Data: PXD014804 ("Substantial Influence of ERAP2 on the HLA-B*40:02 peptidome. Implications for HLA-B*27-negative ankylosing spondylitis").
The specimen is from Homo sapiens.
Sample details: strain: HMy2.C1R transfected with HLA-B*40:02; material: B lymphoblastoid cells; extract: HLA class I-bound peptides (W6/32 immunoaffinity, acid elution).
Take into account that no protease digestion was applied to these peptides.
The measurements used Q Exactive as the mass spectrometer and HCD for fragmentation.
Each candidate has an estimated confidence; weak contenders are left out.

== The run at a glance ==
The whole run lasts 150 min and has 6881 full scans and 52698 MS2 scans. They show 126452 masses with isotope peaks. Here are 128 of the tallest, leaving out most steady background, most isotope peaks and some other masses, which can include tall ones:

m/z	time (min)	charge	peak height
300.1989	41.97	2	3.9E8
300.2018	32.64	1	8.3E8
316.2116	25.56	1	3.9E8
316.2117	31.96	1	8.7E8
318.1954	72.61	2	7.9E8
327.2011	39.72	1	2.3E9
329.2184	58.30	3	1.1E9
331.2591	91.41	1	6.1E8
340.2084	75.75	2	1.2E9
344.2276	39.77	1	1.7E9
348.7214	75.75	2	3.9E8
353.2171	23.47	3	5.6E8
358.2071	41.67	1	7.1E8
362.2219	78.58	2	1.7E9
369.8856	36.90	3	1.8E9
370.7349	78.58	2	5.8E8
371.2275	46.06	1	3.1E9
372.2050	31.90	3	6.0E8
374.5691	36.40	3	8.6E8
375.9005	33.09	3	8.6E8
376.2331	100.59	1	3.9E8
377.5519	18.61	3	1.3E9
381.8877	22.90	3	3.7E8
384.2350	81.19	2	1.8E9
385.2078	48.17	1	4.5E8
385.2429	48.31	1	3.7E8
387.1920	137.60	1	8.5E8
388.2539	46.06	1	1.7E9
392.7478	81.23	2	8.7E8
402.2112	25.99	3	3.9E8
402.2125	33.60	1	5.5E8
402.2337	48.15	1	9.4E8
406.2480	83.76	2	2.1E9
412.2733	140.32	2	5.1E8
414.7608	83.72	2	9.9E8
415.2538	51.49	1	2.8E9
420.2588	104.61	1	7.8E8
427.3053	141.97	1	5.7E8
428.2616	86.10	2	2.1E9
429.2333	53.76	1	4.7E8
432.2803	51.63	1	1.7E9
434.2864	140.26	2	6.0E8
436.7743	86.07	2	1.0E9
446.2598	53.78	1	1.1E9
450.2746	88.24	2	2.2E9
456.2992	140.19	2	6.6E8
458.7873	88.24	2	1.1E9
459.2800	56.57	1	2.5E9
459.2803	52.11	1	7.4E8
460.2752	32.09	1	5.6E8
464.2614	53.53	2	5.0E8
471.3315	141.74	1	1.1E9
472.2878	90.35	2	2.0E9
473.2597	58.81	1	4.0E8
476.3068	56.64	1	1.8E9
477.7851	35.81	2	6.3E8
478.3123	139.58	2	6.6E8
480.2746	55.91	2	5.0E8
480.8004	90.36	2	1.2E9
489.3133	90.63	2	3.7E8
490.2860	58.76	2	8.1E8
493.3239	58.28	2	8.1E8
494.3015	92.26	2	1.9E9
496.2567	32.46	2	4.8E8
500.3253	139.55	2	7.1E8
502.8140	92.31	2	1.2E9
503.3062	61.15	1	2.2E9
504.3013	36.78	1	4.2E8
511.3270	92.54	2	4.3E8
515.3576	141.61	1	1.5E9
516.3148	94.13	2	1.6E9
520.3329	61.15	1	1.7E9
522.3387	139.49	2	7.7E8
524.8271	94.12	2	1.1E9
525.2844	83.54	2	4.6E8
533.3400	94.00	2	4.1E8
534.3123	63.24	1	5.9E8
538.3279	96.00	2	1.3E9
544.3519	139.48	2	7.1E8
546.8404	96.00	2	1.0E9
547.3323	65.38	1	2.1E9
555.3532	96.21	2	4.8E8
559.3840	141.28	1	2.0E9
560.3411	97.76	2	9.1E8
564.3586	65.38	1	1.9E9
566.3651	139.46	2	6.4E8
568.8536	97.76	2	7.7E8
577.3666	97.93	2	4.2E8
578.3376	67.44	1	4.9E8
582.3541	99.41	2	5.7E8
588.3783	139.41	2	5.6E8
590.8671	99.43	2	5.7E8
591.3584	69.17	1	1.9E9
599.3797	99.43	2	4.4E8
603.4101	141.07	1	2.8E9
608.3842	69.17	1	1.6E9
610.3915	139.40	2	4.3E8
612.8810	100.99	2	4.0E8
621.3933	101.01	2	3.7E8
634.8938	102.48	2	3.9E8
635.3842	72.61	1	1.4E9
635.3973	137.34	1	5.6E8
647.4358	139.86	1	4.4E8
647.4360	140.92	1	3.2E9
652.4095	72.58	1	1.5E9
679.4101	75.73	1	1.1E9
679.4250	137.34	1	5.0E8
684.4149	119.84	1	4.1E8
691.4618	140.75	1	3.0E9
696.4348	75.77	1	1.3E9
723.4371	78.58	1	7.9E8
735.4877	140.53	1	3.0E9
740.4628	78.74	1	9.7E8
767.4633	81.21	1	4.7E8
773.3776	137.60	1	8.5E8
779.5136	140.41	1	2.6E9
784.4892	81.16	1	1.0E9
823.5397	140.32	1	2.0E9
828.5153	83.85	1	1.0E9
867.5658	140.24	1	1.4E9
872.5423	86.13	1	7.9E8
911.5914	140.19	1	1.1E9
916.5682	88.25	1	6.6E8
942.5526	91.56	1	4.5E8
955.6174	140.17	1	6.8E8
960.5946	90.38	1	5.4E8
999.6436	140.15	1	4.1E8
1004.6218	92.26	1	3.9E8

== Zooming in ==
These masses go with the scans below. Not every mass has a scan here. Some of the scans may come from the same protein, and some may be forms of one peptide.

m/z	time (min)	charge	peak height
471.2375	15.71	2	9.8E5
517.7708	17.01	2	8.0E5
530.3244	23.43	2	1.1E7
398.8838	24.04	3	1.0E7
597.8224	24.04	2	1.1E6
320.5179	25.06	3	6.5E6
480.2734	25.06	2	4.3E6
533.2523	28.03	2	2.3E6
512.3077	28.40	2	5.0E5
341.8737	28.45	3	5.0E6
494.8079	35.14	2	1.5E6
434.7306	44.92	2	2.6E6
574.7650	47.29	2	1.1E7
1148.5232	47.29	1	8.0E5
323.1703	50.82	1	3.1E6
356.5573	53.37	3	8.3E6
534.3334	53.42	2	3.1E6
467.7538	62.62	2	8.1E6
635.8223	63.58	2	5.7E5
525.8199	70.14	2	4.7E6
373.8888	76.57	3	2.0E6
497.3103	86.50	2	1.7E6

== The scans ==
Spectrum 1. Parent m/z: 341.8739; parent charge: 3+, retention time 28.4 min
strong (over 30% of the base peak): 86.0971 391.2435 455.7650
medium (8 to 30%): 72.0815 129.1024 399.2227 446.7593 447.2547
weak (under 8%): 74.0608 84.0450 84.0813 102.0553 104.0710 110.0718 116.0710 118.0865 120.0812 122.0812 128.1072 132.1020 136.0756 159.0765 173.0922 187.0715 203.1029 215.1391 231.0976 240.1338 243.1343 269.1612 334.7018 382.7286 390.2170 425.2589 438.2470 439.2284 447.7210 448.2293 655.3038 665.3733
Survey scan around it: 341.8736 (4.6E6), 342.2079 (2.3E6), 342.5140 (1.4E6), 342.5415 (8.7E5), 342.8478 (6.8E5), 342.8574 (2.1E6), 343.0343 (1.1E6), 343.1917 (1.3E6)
Peak labels: 132.1020 (y1); 425.2589 (y3); 391.2435 (y6(2+)); 455.7650 (y7(2+)); 243.1343 (b2); 446.7593 (b7(2+)); 382.7286 (y6-17(2+)); 447.2547 (y7-17(2+)); 438.2470 (b7-17(2+)); 215.1391 (a2); 84.0450 (E-18 immonium); 86.0971 (L/I immonium); 102.0553 (E immonium); 110.0718 (H immonium)
Candidates:
- IESRIHRL	90%

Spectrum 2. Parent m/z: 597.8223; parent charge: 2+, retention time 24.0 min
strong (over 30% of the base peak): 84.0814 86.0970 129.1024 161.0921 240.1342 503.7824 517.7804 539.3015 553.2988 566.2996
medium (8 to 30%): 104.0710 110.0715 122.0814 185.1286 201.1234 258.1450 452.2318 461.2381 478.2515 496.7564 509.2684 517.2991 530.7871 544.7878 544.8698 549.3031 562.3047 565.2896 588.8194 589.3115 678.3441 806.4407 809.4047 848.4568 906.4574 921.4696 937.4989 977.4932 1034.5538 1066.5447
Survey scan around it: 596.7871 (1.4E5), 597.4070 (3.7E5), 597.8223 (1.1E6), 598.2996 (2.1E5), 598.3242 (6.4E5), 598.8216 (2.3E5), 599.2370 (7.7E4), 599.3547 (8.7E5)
Peak labels: 161.0921 (y2); 517.2991 (y5); 809.4047 (y7); 937.4989 (y8); 1066.5447 (y9); 258.1450 (b2); 549.3031 (b4); 678.3441 (b5); 806.4407 (b6); 921.4696 (b7); 461.2381 (b7(2+)); 1034.5538 (b8); 517.7804 (b8(2+)); 553.2988 (b9(2+)); 240.1342 (b2-18); 452.2318 (b7-18(2+)); 509.2684 (b8-17(2+)); 544.7878 (b9-17(2+)); 588.8194 (parent-18(2+)); 589.3115 (parent-17(2+)); 185.1286 (int. IA); 84.0814 (K-17 immonium); 86.0970 (L/I immonium)
Candidates:
- KEKYEKDIAA	99%

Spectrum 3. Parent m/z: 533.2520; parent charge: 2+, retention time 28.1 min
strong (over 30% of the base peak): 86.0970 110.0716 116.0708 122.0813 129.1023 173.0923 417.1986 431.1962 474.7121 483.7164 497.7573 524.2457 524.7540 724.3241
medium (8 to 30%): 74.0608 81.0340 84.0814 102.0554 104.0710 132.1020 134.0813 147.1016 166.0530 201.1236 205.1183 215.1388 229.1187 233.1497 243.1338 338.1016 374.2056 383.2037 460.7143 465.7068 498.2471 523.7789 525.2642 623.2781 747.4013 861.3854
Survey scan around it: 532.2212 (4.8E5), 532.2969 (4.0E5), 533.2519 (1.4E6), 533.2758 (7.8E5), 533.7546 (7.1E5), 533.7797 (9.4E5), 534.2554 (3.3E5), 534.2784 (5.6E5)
Peak labels: 205.1183 (y2); 623.2781 (b5); 724.3241 (b6); 861.3854 (b7); 431.1962 (b7(2+)); 474.7121 (b8(2+)); 465.7068 (b8-18(2+)); 524.2457 (parent-18(2+)); 383.2037 (int. ERP); 74.0608 (T immonium); 102.0554 (E immonium); 110.0716 (H immonium)
Candidates:
- (pyro)-QERPETHSV	98%

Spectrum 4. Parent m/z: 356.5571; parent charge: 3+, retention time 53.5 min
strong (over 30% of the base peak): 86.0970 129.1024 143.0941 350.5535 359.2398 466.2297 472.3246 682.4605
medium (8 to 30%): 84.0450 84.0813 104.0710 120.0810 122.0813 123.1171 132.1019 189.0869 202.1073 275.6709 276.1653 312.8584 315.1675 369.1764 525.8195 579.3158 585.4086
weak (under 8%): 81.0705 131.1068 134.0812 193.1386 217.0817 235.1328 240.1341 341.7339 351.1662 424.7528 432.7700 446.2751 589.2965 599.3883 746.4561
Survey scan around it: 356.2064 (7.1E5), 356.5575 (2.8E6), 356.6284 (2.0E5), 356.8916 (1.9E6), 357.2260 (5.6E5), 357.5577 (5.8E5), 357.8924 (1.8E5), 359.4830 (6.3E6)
Peak labels: 132.1019 (y1); 359.2398 (y3); 472.3246 (y4); 585.4086 (y5); 682.4605 (y6); 341.7339 (y6(2+)); 369.1764 (b3-17); 466.2297 (b4-17); 579.3158 (b5-17); 424.7528 (b7-17(2+)); 350.5535 (parent-18(3+)); 84.0450 (E-18 immonium); 84.0813 (K-17 immonium); 86.0970 (L/I immonium)
Candidates:
- QEKPLLRAL	99%

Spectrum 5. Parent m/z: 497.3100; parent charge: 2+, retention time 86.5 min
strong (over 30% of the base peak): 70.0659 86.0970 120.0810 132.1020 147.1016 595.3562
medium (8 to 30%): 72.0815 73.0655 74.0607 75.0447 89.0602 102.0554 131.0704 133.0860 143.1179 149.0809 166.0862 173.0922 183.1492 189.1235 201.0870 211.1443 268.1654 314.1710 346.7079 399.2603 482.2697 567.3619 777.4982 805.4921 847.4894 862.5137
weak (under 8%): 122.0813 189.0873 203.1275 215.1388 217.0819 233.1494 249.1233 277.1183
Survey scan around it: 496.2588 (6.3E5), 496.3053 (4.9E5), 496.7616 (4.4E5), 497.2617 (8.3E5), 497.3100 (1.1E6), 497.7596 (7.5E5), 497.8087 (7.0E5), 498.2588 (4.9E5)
Peak labels: 132.1020 (y1); 189.1235 (y2); 399.2603 (y4); 482.2697 (b4); 595.3562 (b5); 346.7079 (b6(2+)); 805.4921 (b7); 862.5137 (b8); 567.3619 (a5); 777.4982 (a7); 183.1492 (int. LP-28); 211.1443 (int. LP); 268.1654 (int. PLG); 70.0659 (P immonium); 72.0815 (V immonium); 86.0970 (L/I immonium); 102.0554 (E immonium)
Candidates:
- REPVLPLGL	99%

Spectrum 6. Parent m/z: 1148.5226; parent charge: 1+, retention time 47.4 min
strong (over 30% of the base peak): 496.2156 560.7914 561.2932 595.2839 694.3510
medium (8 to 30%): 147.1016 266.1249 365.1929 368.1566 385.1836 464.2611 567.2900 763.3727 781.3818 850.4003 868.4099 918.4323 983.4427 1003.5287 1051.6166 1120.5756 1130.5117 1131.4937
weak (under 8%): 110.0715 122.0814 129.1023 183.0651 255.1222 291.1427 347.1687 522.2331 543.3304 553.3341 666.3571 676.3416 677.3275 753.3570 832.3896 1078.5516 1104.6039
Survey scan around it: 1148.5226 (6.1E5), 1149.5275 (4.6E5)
Peak labels: 918.4323 (y8); 368.1566 (b3); 496.2156 (b4); 595.2839 (b5); 694.3510 (b6); 781.3818 (b7); 868.4099 (b8); 983.4427 (b9); 676.3416 (b6-18); 677.3275 (b6-17); 763.3727 (b7-18); 850.4003 (b8-18); 567.2900 (a5); 666.3571 (a6); 1130.5117 (parent-18); 1131.4937 (parent-17); 266.1249 (int. HQ); 365.1929 (int. HQV); 464.2611 (int. HQVV); 110.0715 (H immonium)
Candidates:
- TEHQVVSSDF	99%

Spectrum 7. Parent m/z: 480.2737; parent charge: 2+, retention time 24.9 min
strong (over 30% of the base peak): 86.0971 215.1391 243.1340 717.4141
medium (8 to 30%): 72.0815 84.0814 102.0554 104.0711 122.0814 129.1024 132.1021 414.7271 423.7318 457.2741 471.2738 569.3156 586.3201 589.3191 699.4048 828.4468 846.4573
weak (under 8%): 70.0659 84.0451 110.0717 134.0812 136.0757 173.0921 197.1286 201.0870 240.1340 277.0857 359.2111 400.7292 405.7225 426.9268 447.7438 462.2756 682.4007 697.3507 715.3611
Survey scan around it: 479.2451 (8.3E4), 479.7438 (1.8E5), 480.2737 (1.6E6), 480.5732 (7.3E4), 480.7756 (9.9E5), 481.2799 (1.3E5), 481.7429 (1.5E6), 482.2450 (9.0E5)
Peak labels: 132.1021 (y1); 589.3191 (y5); 717.4141 (y6); 359.2111 (y6(2+)); 846.4573 (y7); 423.7318 (y7(2+)); 243.1340 (b2); 699.4048 (b6); 828.4468 (b7); 414.7271 (b7(2+)); 405.7225 (b7-18(2+)); 215.1391 (a2); 471.2738 (parent-18(2+)); 173.0921 (int. AE-28); 201.0870 (int. AE); 457.2741 (int. EKKA); 84.0451 (E-18 immonium); 84.0814 (K-17 immonium); 86.0971 (L/I immonium); 102.0554 (E immonium)
Candidates:
- LEKKAEEL	99%

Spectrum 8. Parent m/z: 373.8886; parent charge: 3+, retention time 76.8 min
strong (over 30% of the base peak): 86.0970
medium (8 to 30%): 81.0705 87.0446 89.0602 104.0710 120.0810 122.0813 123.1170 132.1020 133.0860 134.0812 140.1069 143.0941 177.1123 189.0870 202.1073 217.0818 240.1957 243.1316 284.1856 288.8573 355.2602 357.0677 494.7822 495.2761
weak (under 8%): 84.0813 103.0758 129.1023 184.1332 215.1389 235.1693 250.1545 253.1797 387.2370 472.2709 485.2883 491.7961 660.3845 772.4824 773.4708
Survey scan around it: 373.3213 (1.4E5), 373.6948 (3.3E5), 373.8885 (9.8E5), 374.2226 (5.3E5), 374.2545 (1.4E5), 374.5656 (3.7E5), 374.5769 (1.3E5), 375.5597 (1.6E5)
Peak labels: 132.1020 (y1); 217.0818 (b2); 494.7822 (b8(2+)); 773.4708 (y6-17); 387.2370 (y6-17(2+)); 189.0870 (a2); 84.0813 (K-17 immonium); 86.0970 (L/I immonium); 120.0810 (F immonium)
Candidates:
- SELKRLFNL	80%

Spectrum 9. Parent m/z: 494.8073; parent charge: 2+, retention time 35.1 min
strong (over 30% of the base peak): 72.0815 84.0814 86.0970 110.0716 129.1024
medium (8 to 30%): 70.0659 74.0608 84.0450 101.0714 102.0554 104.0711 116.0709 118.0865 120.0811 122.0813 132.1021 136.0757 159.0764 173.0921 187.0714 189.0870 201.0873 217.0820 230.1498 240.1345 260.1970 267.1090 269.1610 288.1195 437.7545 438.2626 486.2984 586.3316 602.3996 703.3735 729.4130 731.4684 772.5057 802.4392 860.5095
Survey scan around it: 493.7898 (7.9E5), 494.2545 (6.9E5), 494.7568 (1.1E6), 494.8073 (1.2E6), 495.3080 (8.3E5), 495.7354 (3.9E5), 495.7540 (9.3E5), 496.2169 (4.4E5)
Peak labels: 132.1021 (y1); 260.1970 (y2); 731.4684 (y7); 860.5095 (y8); 729.4130 (b7); 240.1345 (b2-18); 230.1498 (a2); 72.0815 (V immonium); 74.0608 (T immonium); 84.0450 (E-18 immonium); 84.0814 (K-17 immonium); 86.0970 (L/I immonium); 102.0554 (E immonium)
Candidates:
- KEVATVTKL	70%
- KEILSGTKL	25%
Another sequence also explains some of the peaks.

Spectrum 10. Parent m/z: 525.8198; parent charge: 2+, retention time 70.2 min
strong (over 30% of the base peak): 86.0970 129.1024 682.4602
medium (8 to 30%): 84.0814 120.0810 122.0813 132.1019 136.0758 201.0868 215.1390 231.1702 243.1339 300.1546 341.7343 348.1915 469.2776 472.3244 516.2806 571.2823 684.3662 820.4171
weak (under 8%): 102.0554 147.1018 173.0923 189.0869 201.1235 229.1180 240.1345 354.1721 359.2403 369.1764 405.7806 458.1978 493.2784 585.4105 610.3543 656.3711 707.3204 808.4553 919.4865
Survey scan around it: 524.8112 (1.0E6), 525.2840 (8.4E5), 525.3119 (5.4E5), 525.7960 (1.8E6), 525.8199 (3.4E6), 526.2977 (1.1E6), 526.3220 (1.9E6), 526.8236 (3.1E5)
Against scan 4, this peptide measures about 17.02 Da lighter. The peaks in common include that scan's y1, y3, y4, y5, y6 and y6(2+).
Peak labels: 132.1019 (y1); 359.2403 (y3); 472.3244 (y4); 585.4105 (y5); 682.4602 (y6); 341.7343 (y6(2+)); 405.7806 (y7(2+)); 369.1764 (b3); 84.0814 (K-17 immonium); 86.0970 (L/I immonium); 102.0554 (E immonium)
Candidates:
- (pyro)-QEKPLLRAL	99%

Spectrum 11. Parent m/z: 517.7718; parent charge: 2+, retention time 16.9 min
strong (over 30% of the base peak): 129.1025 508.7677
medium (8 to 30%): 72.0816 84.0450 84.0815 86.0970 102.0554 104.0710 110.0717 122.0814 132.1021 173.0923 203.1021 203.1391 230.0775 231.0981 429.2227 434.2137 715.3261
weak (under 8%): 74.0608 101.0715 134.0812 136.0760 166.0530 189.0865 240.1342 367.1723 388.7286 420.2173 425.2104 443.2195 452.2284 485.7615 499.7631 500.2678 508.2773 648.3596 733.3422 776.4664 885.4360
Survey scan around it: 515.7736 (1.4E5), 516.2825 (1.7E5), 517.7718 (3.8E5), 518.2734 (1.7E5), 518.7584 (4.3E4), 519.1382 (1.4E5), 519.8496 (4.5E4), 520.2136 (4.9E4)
Peak labels: 132.1021 (y1); 203.1391 (y2); 648.3596 (y6); 776.4664 (y7); 388.7286 (y7(2+)); 452.2284 (b8(2+)); 885.4360 (b8-18); 443.2195 (b8-18(2+)); 102.0554 (a1); 231.0981 (a2); 508.7677 (parent-18(2+)); 173.0923 (int. TA); 189.0865 (int. ST); 74.0608 (T immonium); 84.0450 (E-18 immonium); 84.0815 (K-17 immonium); 86.0970 (L/I immonium)
Candidates:
- EEKEKSTAL	65%

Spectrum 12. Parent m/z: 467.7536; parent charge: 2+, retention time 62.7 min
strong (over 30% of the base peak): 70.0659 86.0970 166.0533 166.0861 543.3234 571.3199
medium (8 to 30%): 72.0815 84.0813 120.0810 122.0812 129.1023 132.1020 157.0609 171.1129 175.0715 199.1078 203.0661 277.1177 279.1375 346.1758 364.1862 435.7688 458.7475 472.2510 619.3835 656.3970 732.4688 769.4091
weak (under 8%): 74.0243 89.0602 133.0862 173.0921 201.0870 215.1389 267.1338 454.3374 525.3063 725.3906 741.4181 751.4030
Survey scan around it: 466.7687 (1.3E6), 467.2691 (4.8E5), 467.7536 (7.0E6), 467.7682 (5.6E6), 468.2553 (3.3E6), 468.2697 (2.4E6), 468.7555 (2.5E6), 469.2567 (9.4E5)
Peak labels: 166.0861 (y1); 267.1338 (y2); 364.1862 (y3); 472.2510 (b4); 571.3199 (b5); 346.1758 (y3-18); 751.4030 (b7-18); 543.3234 (a5); 458.7475 (parent-18(2+)); 171.1129 (int. PT-28); 199.1078 (int. PT); 70.0659 (P immonium); 72.0815 (V immonium); 120.0810 (F immonium)
Candidates:
- REVSVPTF	99%

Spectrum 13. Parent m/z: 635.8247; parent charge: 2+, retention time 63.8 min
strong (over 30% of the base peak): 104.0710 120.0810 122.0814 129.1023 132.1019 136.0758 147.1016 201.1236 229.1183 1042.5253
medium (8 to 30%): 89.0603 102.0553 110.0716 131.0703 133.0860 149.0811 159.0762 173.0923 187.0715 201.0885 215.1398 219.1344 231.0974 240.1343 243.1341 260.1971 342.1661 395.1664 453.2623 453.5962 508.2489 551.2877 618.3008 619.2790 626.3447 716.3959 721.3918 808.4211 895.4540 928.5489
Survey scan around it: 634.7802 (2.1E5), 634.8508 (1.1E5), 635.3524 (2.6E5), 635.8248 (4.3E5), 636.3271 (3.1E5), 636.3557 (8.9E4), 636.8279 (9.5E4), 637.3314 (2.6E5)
Peak labels: 132.1019 (y1); 219.1344 (y2); 551.2877 (y5); 721.3918 (y7); 808.4211 (y8); 895.4540 (y9); 1042.5253 (y10); 229.1183 (b2); 201.1236 (a2); 102.0553 (E immonium); 120.0810 (F immonium)
Candidates:
- VEFSSGLKGM(ox)SL	99%

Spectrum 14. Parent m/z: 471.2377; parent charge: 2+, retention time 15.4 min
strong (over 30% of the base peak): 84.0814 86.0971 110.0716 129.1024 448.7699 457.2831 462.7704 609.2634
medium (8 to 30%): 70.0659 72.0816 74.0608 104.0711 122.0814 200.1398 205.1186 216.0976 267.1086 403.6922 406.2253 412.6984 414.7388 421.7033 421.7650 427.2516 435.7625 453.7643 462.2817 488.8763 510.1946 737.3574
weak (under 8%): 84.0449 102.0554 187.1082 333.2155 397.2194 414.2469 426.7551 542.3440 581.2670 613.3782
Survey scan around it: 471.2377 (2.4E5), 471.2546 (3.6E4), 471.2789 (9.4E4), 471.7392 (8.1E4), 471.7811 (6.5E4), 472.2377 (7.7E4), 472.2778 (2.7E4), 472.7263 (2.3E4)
Peak labels: 205.1186 (y2); 333.2155 (y3); 267.1086 (b2); 510.1946 (b4); 609.2634 (b5); 737.3574 (b6); 412.6984 (b7(2+)); 187.1082 (y2-18); 403.6922 (b7-18(2+)); 581.2670 (a5); 72.0816 (V immonium); 84.0449 (E-18 immonium); 84.0814 (K-17 immonium); 102.0554 (E immonium); 110.0716 (H immonium)
Candidates:
- HENEVKSV	99%

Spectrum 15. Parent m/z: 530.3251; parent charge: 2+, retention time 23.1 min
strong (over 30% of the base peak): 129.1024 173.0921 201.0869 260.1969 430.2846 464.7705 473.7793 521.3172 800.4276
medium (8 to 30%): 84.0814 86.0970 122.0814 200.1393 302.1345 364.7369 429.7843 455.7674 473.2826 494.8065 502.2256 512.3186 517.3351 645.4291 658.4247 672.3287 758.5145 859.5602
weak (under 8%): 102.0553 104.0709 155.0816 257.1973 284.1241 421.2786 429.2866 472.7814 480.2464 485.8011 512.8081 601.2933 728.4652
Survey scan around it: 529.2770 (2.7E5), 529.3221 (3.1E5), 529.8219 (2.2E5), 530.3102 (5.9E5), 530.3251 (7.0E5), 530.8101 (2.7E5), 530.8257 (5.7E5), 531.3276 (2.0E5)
Peak labels: 260.1969 (y2); 517.3351 (y4); 645.4291 (y5); 758.5145 (y6); 859.5602 (y7); 430.2846 (y7(2+)); 494.8065 (y8(2+)); 201.0869 (b2); 302.1345 (b3); 421.2786 (y7-18(2+)); 485.8011 (y8-18(2+)); 284.1241 (b3-18); 455.7674 (b8-18(2+)); 173.0921 (a2); 521.3172 (parent-18(2+)); 257.1973 (int. KK); 84.0814 (K-17 immonium); 86.0970 (L/I immonium); 102.0553 (E immonium)
Candidates:
- AETLKKEKL	98%

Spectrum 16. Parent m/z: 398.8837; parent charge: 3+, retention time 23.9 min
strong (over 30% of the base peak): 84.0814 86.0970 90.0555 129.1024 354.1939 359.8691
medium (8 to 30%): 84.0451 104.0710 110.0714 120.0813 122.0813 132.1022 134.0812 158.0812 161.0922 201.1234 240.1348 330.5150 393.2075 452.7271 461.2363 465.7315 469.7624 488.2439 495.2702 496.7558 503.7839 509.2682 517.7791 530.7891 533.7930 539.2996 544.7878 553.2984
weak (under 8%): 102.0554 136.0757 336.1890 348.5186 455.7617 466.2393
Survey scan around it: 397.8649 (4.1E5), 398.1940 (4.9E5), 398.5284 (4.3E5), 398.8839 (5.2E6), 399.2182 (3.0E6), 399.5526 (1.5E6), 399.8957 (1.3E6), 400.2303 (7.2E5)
Same neutral mass as scan 2, at another charge and at about the same time. Recurring here: that scan's b7(2+), b8(2+), b9(2+) and y2.
Peak labels: 90.0555 (y1); 161.0922 (y2); 461.2363 (b7(2+)); 517.7791 (b8(2+)); 553.2984 (b9(2+)); 240.1348 (b2-18); 452.7271 (b7-17(2+)); 509.2682 (b8-17(2+)); 544.7878 (b9-17(2+)); 393.2075 (parent-17(3+)); 84.0451 (E-18 immonium); 84.0814 (K-17 immonium); 86.0970 (L/I immonium); 102.0554 (E immonium); 136.0757 (Y immonium)
Candidates:
- KEKYEKDIAA	90%

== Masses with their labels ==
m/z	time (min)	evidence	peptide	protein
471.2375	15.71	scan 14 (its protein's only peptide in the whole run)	HENEVKSV	CIAO1 (rests on one peptide)
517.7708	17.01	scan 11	EEKEKSTAL (uncertain)	TTF2, if the peptide is right
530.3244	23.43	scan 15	AETLKKEKL	IFI16
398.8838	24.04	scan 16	KEKYEKDIAA	HMGB1 (or a close relative)
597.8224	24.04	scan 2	KEKYEKDIAA	HMGB1 (or a close relative)
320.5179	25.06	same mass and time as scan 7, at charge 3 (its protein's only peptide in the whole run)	LEKKAEEL	ATF7 (or a close relative) (rests on one peptide)
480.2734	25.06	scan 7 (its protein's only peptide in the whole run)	LEKKAEEL	ATF7 (or a close relative) (rests on one peptide)
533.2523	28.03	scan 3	(pyro)-QERPETHSV	TTF2
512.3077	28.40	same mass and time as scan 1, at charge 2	IESRIHRL	RPS13
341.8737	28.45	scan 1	IESRIHRL	RPS13
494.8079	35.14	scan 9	KEVATVTKL (uncertain)	POLR3E, if the peptide is right
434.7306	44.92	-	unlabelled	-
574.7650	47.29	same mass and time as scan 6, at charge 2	TEHQVVSSDF	GAPDH
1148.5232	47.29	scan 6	TEHQVVSSDF	GAPDH
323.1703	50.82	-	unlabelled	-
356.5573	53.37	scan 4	QEKPLLRAL	FADS2
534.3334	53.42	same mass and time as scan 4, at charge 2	QEKPLLRAL	FADS2
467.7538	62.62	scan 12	REVSVPTF	FADS2
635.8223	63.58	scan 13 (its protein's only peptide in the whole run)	VEFSSGLKGM(ox)SL	ATP5F1A (rests on one peptide)
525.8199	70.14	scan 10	(pyro)-QEKPLLRAL	FADS2
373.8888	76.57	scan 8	SELKRLFNL (uncertain)	POLR3E, if the peptide is right
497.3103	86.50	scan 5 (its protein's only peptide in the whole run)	REPVLPLGL	KRBA1 (rests on one peptide)

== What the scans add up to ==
- Scans 4, 10 and 12: 2 peptides of Acyl-CoA 6-desaturase (FADS2, O95864). These scans cover residues 14-21 and 415-423 of its 444 residues.